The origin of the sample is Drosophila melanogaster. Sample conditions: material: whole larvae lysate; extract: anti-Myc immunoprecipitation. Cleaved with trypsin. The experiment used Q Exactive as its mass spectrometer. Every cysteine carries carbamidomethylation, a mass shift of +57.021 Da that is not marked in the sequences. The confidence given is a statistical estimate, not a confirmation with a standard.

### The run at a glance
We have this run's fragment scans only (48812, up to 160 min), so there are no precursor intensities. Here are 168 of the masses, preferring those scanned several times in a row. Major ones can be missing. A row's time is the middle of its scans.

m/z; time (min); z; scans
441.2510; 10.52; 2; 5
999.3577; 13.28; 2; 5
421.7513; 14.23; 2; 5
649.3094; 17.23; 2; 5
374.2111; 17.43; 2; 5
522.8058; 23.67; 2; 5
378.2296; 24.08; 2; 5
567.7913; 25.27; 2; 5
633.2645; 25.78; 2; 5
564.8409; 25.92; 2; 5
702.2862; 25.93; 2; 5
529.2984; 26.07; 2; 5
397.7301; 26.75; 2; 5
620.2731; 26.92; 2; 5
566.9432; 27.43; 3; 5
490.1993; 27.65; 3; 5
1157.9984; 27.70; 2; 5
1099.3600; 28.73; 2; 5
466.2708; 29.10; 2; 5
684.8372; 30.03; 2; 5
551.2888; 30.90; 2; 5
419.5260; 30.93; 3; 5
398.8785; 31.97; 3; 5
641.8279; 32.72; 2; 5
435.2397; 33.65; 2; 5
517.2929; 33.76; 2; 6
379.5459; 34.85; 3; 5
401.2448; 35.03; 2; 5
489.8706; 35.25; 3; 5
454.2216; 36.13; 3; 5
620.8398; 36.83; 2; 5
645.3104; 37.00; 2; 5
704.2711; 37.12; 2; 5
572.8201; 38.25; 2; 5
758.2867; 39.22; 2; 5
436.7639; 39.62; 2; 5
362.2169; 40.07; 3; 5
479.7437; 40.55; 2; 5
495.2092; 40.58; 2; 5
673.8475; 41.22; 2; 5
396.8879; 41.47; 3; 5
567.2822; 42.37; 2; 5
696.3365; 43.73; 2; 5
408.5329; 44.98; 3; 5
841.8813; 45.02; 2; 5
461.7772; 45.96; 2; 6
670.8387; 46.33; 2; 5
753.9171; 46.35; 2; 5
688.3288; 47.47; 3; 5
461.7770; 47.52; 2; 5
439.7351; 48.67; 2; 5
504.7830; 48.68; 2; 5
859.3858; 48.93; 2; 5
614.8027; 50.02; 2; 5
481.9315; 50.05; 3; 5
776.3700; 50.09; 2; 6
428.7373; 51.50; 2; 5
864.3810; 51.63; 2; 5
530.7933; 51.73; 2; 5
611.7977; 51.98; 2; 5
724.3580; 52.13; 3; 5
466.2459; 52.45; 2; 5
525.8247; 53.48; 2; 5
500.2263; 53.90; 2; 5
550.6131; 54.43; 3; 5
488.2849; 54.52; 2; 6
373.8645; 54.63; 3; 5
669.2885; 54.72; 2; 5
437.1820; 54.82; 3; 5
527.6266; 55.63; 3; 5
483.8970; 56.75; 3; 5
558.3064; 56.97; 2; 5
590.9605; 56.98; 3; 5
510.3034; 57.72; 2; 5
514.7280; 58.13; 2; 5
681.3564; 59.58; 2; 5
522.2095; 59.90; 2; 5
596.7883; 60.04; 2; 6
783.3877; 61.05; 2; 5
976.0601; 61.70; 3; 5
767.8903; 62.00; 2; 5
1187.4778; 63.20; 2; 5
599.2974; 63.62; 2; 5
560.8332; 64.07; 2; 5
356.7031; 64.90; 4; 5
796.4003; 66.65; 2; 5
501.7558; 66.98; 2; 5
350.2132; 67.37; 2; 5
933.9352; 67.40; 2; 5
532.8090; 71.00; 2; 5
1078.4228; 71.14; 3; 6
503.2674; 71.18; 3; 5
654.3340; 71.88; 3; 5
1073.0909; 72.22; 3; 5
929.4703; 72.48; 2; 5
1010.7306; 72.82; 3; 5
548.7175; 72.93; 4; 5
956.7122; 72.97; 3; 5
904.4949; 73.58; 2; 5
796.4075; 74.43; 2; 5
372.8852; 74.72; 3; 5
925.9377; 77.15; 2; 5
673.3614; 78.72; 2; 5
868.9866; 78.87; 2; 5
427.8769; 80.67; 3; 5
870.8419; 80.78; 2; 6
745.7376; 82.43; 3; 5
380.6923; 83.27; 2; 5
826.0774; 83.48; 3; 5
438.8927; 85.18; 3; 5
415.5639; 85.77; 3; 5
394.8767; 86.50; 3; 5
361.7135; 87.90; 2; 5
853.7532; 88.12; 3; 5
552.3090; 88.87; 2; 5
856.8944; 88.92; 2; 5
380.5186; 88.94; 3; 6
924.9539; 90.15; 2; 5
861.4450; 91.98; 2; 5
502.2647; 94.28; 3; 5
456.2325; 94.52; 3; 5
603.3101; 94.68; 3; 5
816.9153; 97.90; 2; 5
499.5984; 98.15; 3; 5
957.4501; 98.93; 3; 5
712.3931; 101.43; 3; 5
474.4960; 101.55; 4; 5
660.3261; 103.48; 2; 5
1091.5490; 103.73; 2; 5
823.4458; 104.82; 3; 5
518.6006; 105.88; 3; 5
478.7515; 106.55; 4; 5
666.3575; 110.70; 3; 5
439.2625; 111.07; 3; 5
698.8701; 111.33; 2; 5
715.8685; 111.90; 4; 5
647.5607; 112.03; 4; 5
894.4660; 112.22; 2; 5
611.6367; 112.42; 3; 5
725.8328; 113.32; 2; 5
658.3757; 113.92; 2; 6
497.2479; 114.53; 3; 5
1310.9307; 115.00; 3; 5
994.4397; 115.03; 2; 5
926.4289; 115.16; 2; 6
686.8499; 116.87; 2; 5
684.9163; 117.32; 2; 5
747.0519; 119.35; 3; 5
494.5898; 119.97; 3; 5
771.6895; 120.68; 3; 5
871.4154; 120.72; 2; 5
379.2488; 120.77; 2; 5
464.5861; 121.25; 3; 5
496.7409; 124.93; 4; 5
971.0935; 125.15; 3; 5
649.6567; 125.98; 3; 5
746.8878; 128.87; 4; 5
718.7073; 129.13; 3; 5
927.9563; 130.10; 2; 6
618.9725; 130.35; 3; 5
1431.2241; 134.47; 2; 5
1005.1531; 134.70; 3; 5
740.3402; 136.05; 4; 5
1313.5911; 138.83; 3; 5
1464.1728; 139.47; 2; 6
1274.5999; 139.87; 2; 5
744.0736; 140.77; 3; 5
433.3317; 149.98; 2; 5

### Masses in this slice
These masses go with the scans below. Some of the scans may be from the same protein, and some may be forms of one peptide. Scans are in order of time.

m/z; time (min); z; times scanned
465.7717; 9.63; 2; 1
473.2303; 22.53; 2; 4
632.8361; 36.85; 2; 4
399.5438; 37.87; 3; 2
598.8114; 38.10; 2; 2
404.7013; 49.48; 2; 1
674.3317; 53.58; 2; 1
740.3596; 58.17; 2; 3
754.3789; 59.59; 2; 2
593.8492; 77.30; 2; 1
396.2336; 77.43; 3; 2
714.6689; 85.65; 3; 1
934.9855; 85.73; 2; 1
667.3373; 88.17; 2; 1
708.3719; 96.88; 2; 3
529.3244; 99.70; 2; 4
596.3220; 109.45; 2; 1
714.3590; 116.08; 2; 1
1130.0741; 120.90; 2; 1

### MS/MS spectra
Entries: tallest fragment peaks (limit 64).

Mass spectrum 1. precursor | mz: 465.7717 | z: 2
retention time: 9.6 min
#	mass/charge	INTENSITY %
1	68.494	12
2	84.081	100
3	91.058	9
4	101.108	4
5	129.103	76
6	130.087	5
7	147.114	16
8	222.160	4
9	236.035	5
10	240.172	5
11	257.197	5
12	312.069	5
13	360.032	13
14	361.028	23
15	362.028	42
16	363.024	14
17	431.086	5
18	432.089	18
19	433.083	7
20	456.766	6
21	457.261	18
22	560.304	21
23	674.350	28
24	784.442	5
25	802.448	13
Rank 1: KKNVEANK
Match probability: 99%
Matched peaks: 84.081 is immonium K-17; 101.108 is a(1); 129.103 is y(1)-18; 130.087 is y(1)-17; 147.114 is y(1); 240.172 is b(2)-17; 257.197 is b(2); 456.766 is precursor-18^2+; 457.261 is precursor-17^2+; 560.304 is y(5); 674.350 is y(6); 784.442 is b(7); 802.448 is y(7)

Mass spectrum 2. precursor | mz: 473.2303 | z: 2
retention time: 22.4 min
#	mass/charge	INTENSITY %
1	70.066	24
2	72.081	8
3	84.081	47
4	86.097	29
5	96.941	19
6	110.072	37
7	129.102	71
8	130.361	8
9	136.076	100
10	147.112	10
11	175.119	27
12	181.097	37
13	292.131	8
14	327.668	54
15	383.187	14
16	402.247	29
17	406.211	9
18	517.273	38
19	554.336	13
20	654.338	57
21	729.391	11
Rank 1: YQHDINR
Match probability: 95%
Matched peaks: 86.097 is immonium L/I; 110.072 is immonium H; 136.076 is immonium Y; 175.119 is y(1); 292.131 is b(2); 327.668 is y(5)^2+; 383.187 is y(6)-17^2+; 402.247 is y(3); 517.273 is y(4); 654.338 is y(5)

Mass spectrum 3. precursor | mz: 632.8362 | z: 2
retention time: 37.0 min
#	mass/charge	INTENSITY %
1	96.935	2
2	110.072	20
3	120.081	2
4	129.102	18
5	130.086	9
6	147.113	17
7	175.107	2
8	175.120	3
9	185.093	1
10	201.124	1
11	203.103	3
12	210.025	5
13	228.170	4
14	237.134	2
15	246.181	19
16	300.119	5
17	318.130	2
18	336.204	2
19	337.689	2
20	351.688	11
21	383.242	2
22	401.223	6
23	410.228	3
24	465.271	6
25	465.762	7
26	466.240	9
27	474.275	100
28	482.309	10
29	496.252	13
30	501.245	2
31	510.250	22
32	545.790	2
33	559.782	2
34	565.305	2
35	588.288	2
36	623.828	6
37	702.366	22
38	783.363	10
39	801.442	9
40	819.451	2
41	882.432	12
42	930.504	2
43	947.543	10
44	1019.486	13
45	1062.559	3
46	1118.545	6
Rank 1: TTDPPRDVHVK
Match probability: 99%
Matched peaks: 110.072 is immonium H; 129.102 is y(1)-18; 130.086 is y(1)-17; 147.113 is y(1); 175.107 is a(2); 185.093 is b(2)-18; 203.103 is b(2); 228.170 is y(2)-18; 237.134 is int(VH); 246.181 is y(2); 300.119 is b(3)-18; 318.130 is b(3); 336.204 is int(VHV); 383.242 is y(3); 465.271 is y(8)-18^2+; 465.762 is y(8)-17^2+; 466.240 is int(DPPR); 474.275 is y(8)^2+; 482.309 is y(4); 501.245 is b(9)-18^2+; 510.250 is b(9)^2+; 559.782 is b(10)^2+; 565.305 is int(PPRDV); 623.828 is precursor-18^2+; 702.366 is int(PPRDVH); 783.363 is b(7); 882.432 is b(8); 947.543 is y(8); 1019.486 is b(9)

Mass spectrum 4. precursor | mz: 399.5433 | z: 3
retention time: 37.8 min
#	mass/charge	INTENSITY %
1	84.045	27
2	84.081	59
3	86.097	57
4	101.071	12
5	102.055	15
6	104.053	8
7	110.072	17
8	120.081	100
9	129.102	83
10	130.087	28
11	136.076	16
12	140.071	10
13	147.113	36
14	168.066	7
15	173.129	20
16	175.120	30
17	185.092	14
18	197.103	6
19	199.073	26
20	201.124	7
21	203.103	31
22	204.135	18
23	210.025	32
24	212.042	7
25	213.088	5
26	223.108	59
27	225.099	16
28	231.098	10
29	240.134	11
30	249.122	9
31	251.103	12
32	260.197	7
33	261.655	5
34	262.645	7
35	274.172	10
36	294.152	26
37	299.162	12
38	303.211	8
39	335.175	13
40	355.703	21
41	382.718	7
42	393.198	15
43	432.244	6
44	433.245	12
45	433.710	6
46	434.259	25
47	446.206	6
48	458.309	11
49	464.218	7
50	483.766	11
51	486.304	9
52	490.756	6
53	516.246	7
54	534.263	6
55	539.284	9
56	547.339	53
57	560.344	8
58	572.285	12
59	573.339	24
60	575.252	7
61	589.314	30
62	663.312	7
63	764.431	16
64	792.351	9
Rank 1: TETTGFKEGVK
Match probability: 99%
Matched peaks: 84.045 is immonium E-18; 84.081 is immonium K-17; 102.055 is immonium E; 120.081 is immonium F; 129.102 is y(1)-18; 130.087 is y(1)-17; 147.113 is y(1); 203.103 is a(2); 213.088 is b(2)-18; 231.098 is b(2); 382.718 is y(7)^2+; 432.244 is y(4); 433.245 is y(8)^2+; 483.766 is y(9)^2+; 539.284 is y(10)-18^2+; 560.344 is y(5); 764.431 is y(7)

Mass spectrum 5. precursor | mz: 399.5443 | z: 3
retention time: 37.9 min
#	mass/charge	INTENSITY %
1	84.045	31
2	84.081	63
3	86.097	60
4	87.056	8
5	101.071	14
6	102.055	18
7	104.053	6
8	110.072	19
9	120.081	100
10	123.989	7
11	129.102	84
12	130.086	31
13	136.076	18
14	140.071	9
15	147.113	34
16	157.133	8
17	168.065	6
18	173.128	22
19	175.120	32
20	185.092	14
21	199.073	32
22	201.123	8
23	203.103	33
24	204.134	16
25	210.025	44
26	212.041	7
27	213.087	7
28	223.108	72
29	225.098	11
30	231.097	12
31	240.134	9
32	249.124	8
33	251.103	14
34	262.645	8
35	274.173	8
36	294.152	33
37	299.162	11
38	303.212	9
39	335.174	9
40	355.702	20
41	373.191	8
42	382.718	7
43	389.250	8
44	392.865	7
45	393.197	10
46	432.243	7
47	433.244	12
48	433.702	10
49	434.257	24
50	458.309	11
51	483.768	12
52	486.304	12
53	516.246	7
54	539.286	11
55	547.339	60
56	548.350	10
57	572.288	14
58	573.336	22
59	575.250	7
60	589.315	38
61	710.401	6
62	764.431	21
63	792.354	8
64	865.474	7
Same precursor as scan 4 and at about the same time. Recurring here: that scan's b(2), y(1), y(4), y(7), y(7)^2+, y(8)^2+ and y(9)^2+.
Rank 1: TETTGFKEGVK
Match probability: 99%
Matched peaks: 84.045 is immonium E-18; 84.081 is immonium K-17; 102.055 is immonium E; 120.081 is immonium F; 129.102 is y(1)-18; 130.086 is y(1)-17; 147.113 is y(1); 203.103 is a(2); 213.087 is b(2)-18; 231.097 is b(2); 382.718 is y(7)^2+; 432.243 is y(4); 433.244 is y(8)^2+; 483.768 is y(9)^2+; 539.286 is y(10)-18^2+; 764.431 is y(7); 865.474 is y(8)

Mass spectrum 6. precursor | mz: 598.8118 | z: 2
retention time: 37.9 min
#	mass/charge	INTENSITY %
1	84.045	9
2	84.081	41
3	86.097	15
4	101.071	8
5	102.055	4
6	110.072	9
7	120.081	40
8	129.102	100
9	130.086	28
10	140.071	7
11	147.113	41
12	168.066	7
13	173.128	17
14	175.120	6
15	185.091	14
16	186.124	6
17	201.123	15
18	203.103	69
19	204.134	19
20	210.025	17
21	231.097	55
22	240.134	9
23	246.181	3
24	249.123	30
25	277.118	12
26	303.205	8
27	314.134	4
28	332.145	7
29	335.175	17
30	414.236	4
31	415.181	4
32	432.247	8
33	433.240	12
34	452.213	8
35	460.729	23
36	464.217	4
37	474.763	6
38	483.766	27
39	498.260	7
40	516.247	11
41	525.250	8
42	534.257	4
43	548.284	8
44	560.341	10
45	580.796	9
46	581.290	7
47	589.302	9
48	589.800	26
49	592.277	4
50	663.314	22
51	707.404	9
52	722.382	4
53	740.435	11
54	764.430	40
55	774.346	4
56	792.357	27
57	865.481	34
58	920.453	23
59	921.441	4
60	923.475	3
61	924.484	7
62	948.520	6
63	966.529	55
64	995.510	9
Same neutral mass as scan 4, in a different charge state and at about the same time. Shared peaks include that scan's b(2), y(1), y(4), y(5), y(7), y(8)^2+ and y(9)^2+.
Rank 1: TETTGFKEGVK
Match probability: 99%
Matched peaks: 84.045 is immonium E-18; 84.081 is immonium K-17; 102.055 is immonium E; 120.081 is immonium F; 129.102 is y(1)-18; 130.086 is y(1)-17; 147.113 is y(1); 203.103 is a(2); 231.097 is b(2); 246.181 is y(2); 303.205 is y(3); 314.134 is b(3)-18; 332.145 is b(3); 414.236 is y(4)-18; 415.181 is b(4)-18; 432.247 is y(4); 433.240 is y(8)^2+; 474.763 is y(9)-18^2+; 483.766 is y(9)^2+; 548.284 is y(10)^2+; 560.341 is y(5); 589.800 is precursor-18^2+; 707.404 is y(6); 764.430 is y(7); 865.481 is y(8); 948.520 is y(9)-18; 966.529 is y(9)

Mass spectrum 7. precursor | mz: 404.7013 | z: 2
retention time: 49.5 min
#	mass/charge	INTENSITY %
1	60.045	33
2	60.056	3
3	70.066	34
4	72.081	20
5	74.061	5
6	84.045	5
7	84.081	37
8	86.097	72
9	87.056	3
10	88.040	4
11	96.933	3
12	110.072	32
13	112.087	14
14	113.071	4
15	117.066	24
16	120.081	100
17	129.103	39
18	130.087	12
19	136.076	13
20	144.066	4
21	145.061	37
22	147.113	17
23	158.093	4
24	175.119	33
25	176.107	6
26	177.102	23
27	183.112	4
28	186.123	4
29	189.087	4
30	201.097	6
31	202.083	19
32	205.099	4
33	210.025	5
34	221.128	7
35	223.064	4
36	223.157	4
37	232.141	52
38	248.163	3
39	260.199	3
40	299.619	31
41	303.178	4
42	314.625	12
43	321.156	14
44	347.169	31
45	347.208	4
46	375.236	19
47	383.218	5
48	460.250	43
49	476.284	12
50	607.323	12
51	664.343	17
Rank 1: SGGFIDGR
Match probability: 99%
Matched peaks: 60.045 is a(1); 86.097 is immonium L/I; 88.040 is immonium D; 112.087 is immonium R-17; 117.066 is a(2); 120.081 is immonium F; 145.061 is b(2); 158.093 is y(1)-17; 175.119 is y(1); 177.102 is int(GF-28); 202.083 is b(3); 205.099 is int(GF); 232.141 is y(2); 347.169 is y(3); 460.250 is y(4); 607.323 is y(5); 664.343 is y(6)

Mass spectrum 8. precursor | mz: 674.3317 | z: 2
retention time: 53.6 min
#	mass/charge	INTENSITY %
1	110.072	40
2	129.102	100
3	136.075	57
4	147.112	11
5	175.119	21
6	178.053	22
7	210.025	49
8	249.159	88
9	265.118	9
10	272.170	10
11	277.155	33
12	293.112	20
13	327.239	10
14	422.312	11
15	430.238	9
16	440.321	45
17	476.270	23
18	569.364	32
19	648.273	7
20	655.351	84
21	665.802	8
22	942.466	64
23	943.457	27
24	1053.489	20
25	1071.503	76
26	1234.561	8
Rank 1: IYEGTEPQGTPR
Match probability: 99%
Matched peaks: 136.075 is immonium Y; 175.119 is y(1); 249.159 is a(2); 265.118 is int(YE-28); 272.170 is y(2); 277.155 is b(2); 293.112 is int(YE); 430.238 is y(4); 655.351 is y(6); 942.466 is y(9); 1053.489 is y(10)-18; 1071.503 is y(10); 1234.561 is y(11)

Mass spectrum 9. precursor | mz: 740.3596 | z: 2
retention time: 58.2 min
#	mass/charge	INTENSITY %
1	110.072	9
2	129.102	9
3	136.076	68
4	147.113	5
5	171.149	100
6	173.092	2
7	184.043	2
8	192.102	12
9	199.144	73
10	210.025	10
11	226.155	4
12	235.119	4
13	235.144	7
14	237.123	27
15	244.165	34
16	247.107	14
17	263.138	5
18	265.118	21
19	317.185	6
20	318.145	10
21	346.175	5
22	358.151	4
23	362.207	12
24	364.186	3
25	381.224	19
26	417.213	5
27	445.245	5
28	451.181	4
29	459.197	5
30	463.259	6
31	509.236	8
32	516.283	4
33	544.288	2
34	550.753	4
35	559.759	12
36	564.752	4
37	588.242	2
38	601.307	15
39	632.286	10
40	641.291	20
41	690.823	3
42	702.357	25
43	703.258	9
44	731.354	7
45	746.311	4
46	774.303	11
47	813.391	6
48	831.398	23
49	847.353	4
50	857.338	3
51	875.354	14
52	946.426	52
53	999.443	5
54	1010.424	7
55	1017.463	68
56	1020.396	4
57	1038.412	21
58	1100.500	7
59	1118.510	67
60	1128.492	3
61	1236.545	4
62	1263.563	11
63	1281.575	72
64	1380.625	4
Rank 1: VVYTADETGYHPK
Match probability: 99%
Matched peaks: 110.072 is immonium H; 129.102 is y(1)-18; 136.076 is immonium Y; 147.113 is y(1); 171.149 is a(2); 173.092 is int(TA); 199.144 is b(2); 226.155 is y(2)-18; 235.119 is int(HP); 235.144 is int(VY-28); 237.123 is int(YT-28); 244.165 is y(2); 247.107 is int(YT-18); 263.138 is int(VY); 265.118 is int(YT); 346.175 is int(VYT-18); 358.151 is int(GYH); 362.207 is b(3); 364.186 is int(VYT); 381.224 is y(3); 445.245 is b(4)-18; 451.181 is int(YTAD); 459.197 is int(TGYH); 463.259 is b(4); 509.236 is y(9)^2+; 516.283 is b(5)-18; 544.288 is y(4); 550.753 is y(10)-18^2+; 559.759 is y(10)^2+; 601.307 is y(5); 632.286 is y(11)-18^2+; 641.291 is y(11)^2+; 690.823 is y(12)^2+; 702.357 is y(6); 731.354 is precursor-18^2+; 813.391 is y(7)-18; 831.398 is y(7); 946.426 is y(8); 999.443 is y(9)-18; 1017.463 is y(9); 1100.500 is y(10)-18; 1118.510 is y(10); 1236.545 is b(11); 1263.563 is y(11)-18; 1281.575 is y(11)

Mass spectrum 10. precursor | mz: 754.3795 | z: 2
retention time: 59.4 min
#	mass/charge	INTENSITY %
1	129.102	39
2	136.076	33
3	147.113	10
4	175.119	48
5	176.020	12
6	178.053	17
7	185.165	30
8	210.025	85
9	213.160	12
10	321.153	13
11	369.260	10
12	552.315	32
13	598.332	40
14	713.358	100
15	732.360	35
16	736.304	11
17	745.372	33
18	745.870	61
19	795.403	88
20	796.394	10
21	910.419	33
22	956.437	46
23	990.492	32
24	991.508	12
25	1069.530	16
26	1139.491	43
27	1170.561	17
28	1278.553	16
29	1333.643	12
Rank 1: IVRNDDNELTYR
Match probability: 99%
Matched peaks: 136.076 is immonium Y; 175.119 is y(1); 185.165 is a(2); 213.160 is b(2); 321.153 is y(2)-17; 369.260 is b(3); 552.315 is y(4); 598.332 is b(5); 713.358 is b(6); 745.372 is precursor-18^2+; 745.870 is precursor-17^2+; 795.403 is y(6); 910.419 is y(7); 956.437 is b(8); 1069.530 is b(9); 1139.491 is y(9); 1170.561 is b(10); 1278.553 is y(10)-17; 1333.643 is b(11)

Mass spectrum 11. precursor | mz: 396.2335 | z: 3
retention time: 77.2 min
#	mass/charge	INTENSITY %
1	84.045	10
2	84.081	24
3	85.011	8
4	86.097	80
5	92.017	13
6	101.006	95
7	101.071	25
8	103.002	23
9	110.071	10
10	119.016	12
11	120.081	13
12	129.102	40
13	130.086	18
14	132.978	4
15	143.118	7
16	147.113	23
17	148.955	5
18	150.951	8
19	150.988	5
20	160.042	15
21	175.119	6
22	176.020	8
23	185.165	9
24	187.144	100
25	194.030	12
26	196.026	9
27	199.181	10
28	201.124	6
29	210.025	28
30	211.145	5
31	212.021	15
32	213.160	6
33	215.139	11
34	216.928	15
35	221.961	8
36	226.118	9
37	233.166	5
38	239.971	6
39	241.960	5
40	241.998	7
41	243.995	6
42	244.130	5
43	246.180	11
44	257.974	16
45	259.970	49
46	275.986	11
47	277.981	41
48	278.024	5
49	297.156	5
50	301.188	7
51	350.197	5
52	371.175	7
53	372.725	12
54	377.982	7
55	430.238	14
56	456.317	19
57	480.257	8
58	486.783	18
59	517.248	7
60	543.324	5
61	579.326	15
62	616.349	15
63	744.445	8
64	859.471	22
Rank 1: TLLDKCPLVK
Match probability: 99%
Matched peaks: 84.081 is immonium K-17; 86.097 is immonium L/I; 129.102 is y(1)-18; 130.086 is y(1)-17; 147.113 is y(1); 187.144 is a(2); 215.139 is b(2); 246.180 is y(2); 371.175 is int(CPL); 372.725 is y(6)^2+; 430.238 is y(7)^2+; 456.317 is y(4); 486.783 is y(8)^2+; 517.248 is int(LDKC); 543.324 is y(9)^2+; 616.349 is y(5); 744.445 is y(6); 859.471 is y(7)

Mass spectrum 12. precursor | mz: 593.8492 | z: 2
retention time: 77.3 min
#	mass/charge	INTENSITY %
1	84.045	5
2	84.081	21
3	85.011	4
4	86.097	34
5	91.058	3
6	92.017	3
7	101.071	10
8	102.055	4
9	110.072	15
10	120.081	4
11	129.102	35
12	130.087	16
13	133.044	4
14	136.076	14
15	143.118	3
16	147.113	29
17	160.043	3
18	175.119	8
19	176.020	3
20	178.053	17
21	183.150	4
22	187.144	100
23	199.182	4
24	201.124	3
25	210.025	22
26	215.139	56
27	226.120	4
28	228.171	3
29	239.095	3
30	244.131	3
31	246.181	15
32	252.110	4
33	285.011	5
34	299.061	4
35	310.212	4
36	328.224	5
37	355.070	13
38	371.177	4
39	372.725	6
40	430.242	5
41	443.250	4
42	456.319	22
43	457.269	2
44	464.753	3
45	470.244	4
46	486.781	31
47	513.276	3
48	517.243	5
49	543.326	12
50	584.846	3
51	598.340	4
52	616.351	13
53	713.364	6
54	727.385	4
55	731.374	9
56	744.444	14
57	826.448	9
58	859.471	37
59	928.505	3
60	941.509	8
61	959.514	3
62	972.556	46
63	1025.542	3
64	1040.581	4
The same neutral mass as scan 11, at another charge and at about the same time. Recurring here: scan 11's y(4), y(5), y(6), y(6)^2+, y(7), y(7)^2+, y(8)^2+ and y(9)^2+.
Rank 1: TLLDKCPLVK
Match probability: 99%
Matched peaks: 84.081 is immonium K-17; 86.097 is immonium L/I; 129.102 is y(1)-18; 130.087 is y(1)-17; 133.044 is immonium C(cam); 147.113 is y(1); 187.144 is a(2); 215.139 is b(2); 228.171 is y(2)-18; 244.131 is int(DK); 246.181 is y(2); 310.212 is b(3)-18; 328.224 is b(3); 371.177 is int(CPL); 372.725 is y(6)^2+; 430.242 is y(7)^2+; 443.250 is b(4); 456.319 is y(4); 470.244 is int(CPLV); 486.781 is y(8)^2+; 517.243 is int(LDKC); 543.326 is y(9)^2+; 584.846 is precursor-18^2+; 616.351 is y(5); 713.364 is b(6)-18; 731.374 is b(6); 744.444 is y(6); 859.471 is y(7); 941.509 is b(8); 972.556 is y(8); 1040.581 is b(9)

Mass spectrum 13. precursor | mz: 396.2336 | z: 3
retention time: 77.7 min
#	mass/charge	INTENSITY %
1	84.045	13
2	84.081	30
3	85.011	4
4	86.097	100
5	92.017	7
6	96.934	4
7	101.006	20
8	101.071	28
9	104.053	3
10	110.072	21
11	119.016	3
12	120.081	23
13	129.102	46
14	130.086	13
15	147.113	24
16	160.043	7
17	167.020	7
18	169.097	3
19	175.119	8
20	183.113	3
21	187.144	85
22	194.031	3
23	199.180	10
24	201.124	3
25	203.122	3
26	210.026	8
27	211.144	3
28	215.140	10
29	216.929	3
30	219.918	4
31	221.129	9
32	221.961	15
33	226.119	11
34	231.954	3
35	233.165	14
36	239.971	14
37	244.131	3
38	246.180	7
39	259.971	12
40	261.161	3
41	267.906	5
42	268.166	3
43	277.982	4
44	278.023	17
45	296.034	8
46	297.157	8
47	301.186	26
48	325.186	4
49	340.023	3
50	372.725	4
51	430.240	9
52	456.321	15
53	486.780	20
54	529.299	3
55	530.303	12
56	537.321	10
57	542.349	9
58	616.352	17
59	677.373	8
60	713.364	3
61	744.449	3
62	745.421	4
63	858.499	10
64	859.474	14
The same precursor as scan 11 and at about the same time. Shared peaks include that scan's y(2), y(4), y(5), y(6), y(6)^2+, y(7), y(7)^2+ and y(8)^2+.
Rank 1: TLLDKCPLVK
Match probability: 99%
Matched peaks: 84.081 is immonium K-17; 86.097 is immonium L/I; 129.102 is y(1)-18; 130.086 is y(1)-17; 147.113 is y(1); 187.144 is a(2); 215.140 is b(2); 246.180 is y(2); 372.725 is y(6)^2+; 430.240 is y(7)^2+; 456.321 is y(4); 486.780 is y(8)^2+; 616.352 is y(5); 713.364 is b(6)-18; 744.449 is y(6); 859.474 is y(7)

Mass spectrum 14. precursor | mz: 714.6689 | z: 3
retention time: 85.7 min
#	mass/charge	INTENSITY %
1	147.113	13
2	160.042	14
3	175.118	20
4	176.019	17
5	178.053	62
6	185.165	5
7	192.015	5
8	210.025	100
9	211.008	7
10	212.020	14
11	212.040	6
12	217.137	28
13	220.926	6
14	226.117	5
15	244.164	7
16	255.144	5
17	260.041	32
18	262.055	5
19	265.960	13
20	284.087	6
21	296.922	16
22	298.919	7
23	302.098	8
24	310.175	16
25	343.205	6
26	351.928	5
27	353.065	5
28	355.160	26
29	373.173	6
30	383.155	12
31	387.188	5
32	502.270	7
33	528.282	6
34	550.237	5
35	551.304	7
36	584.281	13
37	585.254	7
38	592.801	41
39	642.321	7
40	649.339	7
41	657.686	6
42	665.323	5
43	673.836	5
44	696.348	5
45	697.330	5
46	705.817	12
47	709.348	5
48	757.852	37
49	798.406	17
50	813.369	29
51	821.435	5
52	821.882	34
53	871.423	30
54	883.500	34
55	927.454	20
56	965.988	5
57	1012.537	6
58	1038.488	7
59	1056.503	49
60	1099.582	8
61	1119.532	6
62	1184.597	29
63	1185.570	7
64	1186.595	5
Rank 1: EGDVVQGQYSLNDADGYRR
Match probability: 90%
Matched peaks: 175.118 is y(1); 284.087 is b(3)-18; 302.098 is b(3); 383.155 is b(4)-18; 551.304 is y(4); 757.852 is y(13)^2+; 813.369 is b(8); 821.882 is y(14)^2+; 871.423 is y(15)^2+
Probably co-isolated: MLKEEGVNAFYK (2+), giving 147.113 is y(1); 310.175 is y(2); 502.270 is b(4); 528.282 is y(4); 642.321 is y(5); 927.454 is y(8); 1056.503 is y(9); 1184.597 is y(10)

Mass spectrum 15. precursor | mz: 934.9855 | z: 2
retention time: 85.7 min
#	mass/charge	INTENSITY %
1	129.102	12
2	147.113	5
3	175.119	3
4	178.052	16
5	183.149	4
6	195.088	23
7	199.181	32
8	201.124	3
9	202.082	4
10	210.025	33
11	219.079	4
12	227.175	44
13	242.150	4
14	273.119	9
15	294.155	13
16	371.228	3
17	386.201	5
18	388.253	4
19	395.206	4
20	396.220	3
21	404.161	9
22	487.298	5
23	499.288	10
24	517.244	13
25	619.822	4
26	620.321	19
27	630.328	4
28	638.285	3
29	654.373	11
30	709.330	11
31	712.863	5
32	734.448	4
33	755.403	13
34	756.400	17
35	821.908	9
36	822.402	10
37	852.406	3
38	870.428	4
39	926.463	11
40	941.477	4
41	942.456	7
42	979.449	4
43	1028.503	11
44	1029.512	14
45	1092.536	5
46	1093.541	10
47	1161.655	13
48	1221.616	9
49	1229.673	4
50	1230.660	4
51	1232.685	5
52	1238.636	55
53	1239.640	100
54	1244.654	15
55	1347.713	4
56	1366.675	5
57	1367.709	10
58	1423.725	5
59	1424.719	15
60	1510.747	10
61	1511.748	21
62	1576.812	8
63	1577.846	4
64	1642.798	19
Rank 1: IIMSGGAPLSADTHEQIK with an M+1 precursor
Match probability: 99%
Matched peaks: 129.102 is y(1)-18; 147.113 is y(1); 199.181 is a(2); 202.082 is int(SGG); 227.175 is b(2); 273.119 is int(SGGA); 371.228 is y(3)-17; 388.253 is y(3); 499.288 is y(4)-18; 619.822 is y(11)^2+; 620.321 is y(11)^2+ 13C; 630.328 is b(7); 755.403 is y(6); 756.400 is y(6) 13C; 870.428 is y(7); 1028.503 is y(9); 1029.512 is y(9) 13C; 1221.616 is y(11)-17; 1238.636 is y(11); 1239.640 is y(11) 13C; 1423.725 is y(14); 1424.719 is y(14) 13C; 1510.747 is y(15); 1511.748 is y(15) 13C

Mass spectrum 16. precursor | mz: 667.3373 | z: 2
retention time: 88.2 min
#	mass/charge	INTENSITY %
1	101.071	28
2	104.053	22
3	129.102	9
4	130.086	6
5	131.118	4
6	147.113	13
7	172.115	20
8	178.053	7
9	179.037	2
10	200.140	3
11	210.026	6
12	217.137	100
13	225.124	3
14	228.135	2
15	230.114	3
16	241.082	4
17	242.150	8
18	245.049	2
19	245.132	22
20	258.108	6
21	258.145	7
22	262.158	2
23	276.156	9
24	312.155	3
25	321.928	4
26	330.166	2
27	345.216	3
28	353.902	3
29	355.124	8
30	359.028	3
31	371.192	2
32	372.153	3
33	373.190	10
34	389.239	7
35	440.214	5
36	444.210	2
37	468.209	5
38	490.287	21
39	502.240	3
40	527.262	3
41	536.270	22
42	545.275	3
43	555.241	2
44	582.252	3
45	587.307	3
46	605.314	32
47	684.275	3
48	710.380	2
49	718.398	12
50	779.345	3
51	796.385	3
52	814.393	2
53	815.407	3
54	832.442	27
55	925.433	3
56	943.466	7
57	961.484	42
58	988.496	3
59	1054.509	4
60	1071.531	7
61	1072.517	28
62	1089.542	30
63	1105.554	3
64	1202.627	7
Rank 1: MLQENIDTLEK
Match probability: 99%
Matched peaks: 101.071 is immonium Q; 104.053 is immonium M; 129.102 is y(1)-18; 130.086 is y(1)-17; 147.113 is y(1); 200.140 is int(NI-28); 217.137 is a(2); 228.135 is int(NI); 230.114 is int(QE-28); 242.150 is int(LQ); 245.132 is b(2); 258.108 is int(QE); 258.145 is y(2)-18; 276.156 is y(2); 312.155 is int(IDT-18); 330.166 is int(IDT); 371.192 is int(LQE); 372.153 is int(QEN); 373.190 is b(3); 389.239 is y(3); 444.210 is int(NIDT); 490.287 is y(4); 536.270 is y(9)-18^2+; 545.275 is y(9)^2+; 587.307 is y(5)-18; 605.314 is y(5); 718.398 is y(6); 815.407 is y(7)-17; 832.442 is y(7); 943.466 is y(8)-18; 961.484 is y(8); 1071.531 is y(9)-18; 1072.517 is y(9)-17; 1089.542 is y(9); 1202.627 is y(10)

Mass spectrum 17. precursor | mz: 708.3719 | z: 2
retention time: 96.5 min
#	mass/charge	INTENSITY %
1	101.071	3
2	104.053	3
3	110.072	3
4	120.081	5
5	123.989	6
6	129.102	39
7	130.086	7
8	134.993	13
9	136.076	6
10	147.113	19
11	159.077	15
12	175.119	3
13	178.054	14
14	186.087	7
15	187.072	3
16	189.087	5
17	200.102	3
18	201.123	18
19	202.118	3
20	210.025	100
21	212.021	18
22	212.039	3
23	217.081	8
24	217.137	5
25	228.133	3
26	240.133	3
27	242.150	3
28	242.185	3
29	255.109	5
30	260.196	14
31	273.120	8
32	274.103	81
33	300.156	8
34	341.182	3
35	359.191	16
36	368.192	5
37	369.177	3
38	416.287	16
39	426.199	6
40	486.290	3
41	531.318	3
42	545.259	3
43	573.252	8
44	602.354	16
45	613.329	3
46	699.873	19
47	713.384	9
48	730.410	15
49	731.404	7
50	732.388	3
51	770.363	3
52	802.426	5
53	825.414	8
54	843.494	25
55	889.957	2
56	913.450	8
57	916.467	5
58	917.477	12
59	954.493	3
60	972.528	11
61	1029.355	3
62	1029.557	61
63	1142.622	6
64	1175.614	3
Rank 1: TGDIGEIQADGVLK
Match probability: 99%
Matched peaks: 101.071 is immonium Q; 129.102 is y(1)-18; 130.086 is y(1)-17; 147.113 is y(1); 159.077 is b(2); 187.072 is int(GE); 200.102 is int(QA); 242.150 is int(IQ); 242.185 is y(2)-18; 260.196 is y(2); 274.103 is b(3); 300.156 is int(IGE); 369.177 is b(4)-18; 416.287 is y(4); 426.199 is b(5)-18; 531.318 is y(5); 545.259 is a(6); 573.252 is b(6); 602.354 is y(6); 713.384 is y(7)-17; 730.410 is y(7); 843.494 is y(8); 972.528 is y(9); 1029.557 is y(10)

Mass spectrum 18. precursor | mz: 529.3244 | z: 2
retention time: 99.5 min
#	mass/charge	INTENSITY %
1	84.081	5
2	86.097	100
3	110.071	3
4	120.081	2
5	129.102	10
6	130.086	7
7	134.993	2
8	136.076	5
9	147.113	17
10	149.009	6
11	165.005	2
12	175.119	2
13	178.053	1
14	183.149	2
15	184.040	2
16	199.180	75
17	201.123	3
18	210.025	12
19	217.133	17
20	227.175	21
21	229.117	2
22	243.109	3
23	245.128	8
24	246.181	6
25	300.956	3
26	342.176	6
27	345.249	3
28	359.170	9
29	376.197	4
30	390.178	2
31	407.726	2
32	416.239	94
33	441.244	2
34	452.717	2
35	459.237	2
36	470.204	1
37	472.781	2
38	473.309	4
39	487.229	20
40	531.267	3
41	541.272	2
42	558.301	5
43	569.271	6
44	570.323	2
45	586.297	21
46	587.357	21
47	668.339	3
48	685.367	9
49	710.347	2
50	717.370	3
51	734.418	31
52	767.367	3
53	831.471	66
Rank 1: ILPFNQVVK
Match probability: 99%
Matched peaks: 84.081 is immonium K-17; 86.097 is immonium L/I; 120.081 is immonium F; 129.102 is y(1)-18; 130.086 is y(1)-17; 147.113 is y(1); 199.180 is a(2); 217.133 is int(PF-28); 227.175 is b(2); 243.109 is int(NQ); 245.128 is int(PF); 246.181 is y(2); 342.176 is int(NQV); 345.249 is y(3); 359.170 is int(PFN); 390.178 is int(FNQ); 407.726 is y(7)-17^2+; 416.239 is y(7)^2+; 441.244 is int(NQVV); 472.781 is y(8)^2+; 473.309 is y(4); 487.229 is int(PFNQ); 570.323 is y(5)-17; 586.297 is int(PFNQV); 685.367 is int(PFNQVV); 734.418 is y(6); 831.471 is y(7)

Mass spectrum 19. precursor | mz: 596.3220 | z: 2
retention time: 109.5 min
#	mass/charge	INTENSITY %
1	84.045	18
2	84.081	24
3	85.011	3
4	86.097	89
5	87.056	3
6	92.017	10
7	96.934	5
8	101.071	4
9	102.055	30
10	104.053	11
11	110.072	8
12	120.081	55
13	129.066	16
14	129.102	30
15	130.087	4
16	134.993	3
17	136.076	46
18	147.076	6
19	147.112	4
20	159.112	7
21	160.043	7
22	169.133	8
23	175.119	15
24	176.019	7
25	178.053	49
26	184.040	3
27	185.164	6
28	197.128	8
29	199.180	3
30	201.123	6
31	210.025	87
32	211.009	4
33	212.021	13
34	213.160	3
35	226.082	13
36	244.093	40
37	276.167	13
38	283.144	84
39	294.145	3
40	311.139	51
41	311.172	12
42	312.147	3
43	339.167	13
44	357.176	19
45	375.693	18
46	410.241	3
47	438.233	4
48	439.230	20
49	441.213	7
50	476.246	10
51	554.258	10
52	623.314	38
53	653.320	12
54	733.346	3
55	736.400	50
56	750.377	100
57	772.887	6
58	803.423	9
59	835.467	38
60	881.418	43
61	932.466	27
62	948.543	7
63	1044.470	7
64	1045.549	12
Rank 1: ENIVIFAETR
Match probability: 99%
Matched peaks: 84.045 is immonium E-18; 86.097 is immonium L/I; 87.056 is immonium N; 102.055 is a(1); 120.081 is immonium F; 175.119 is y(1); 226.082 is b(2)-18; 244.093 is b(2); 276.167 is y(2); 339.167 is b(3)-18; 357.176 is b(3); 438.233 is b(4)-18; 476.246 is y(4); 623.314 is y(5); 736.400 is y(6); 835.467 is y(7); 948.543 is y(8)
Probably co-isolated: FYMPVDYTR (2+), giving 311.139 is b(2); 439.230 is y(3); 554.258 is y(4); 653.320 is y(5); 750.377 is y(6); 881.418 is y(7)

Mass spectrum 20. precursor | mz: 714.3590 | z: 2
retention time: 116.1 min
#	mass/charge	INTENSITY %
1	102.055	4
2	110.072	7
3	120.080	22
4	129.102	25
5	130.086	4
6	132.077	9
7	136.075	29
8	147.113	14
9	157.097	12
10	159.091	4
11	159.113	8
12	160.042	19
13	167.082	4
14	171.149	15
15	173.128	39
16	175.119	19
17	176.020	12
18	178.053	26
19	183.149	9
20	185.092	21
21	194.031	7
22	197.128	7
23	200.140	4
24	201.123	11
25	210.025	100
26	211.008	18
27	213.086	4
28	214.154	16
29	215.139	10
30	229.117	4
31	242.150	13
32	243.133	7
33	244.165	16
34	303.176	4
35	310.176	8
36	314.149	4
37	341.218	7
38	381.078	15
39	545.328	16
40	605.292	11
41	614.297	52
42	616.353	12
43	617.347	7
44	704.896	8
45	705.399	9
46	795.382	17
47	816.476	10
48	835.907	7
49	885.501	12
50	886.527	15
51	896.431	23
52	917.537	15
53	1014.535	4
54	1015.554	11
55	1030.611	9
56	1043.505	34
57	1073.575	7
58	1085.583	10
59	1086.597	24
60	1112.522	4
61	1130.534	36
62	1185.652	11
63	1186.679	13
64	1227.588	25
Rank 1: SLPSFTSFETSPK
Match probability: 99%
Matched peaks: 102.055 is immonium E; 120.080 is immonium F; 129.102 is y(1)-18; 130.086 is y(1)-17; 147.113 is y(1); 173.128 is a(2); 201.123 is b(2); 244.165 is y(2); 605.292 is y(11)-18^2+; 614.297 is y(11)^2+; 795.382 is y(7); 896.431 is y(8); 1043.505 is y(9); 1112.522 is y(10)-18; 1130.534 is y(10); 1227.588 is y(11)

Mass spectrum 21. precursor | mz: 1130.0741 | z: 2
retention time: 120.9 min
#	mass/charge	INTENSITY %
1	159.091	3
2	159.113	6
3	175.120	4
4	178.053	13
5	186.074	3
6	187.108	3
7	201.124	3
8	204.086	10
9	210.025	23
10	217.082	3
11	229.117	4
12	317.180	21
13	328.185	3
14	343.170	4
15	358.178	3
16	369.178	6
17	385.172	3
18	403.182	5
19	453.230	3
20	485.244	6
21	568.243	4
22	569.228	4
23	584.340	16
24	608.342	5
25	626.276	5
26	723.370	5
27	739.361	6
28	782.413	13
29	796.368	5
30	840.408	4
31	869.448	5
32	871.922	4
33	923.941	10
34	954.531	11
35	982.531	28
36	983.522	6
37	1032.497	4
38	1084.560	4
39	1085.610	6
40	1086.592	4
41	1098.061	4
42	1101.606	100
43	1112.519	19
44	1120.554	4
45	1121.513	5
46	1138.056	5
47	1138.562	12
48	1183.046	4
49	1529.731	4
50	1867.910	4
Rank 1: no reliable match

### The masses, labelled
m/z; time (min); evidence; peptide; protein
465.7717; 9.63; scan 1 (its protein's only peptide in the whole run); KKNVEANK; Rtf1 (rests on one peptide)
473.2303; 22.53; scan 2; YQHDINR; Acsl
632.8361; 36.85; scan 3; TTDPPRDVHVK; Acsl
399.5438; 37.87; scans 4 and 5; TETTGFKEGVK; Acsl
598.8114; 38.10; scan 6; TETTGFKEGVK; Acsl
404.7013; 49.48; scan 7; SGGFIDGR; RpI1
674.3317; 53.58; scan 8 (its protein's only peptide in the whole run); IYEGTEPQGTPR; Cubn (rests on one peptide)
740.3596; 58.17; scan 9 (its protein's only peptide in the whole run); VVYTADETGYHPK; Lcp9 (rests on one peptide)
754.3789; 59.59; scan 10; IVRNDDNELTYR; Acsl
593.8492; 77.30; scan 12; TLLDKCPLVK; Acsl
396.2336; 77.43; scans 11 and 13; TLLDKCPLVK; Acsl
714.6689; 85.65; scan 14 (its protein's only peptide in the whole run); EGDVVQGQYSLNDADGYRR; Ccp84Ag (rests on one peptide)
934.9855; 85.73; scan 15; IIMSGGAPLSADTHEQIK with an M+1 precursor; Acsl
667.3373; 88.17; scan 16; MLQENIDTLEK; Acsl
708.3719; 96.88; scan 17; TGDIGEIQADGVLK; Acsl
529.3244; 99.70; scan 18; ILPFNQVVK; Acsl
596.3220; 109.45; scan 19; ENIVIFAETR; Acsl
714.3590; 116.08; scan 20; SLPSFTSFETSPK; RpI1
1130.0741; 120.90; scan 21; no label; -

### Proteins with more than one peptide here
- Scans 2, 3, 4, 5, 6, 10, 11, 12, 13, 15, 16, 17, 18 and 19: 10 peptides of long-chain-fatty-acid--CoA ligase (Acsl, A0A0B4KFE4). These scans cover residues 69-102, 172-181, 234-243, 255-274, 456-473, 570-583 and 718-724 of its 728 residues.
- Scans 7 and 20: 2 peptides of DNA-directed RNA polymerase I subunit RPA1 (RpI1, P91875). These scans cover residues 912-932 of its 1642 residues.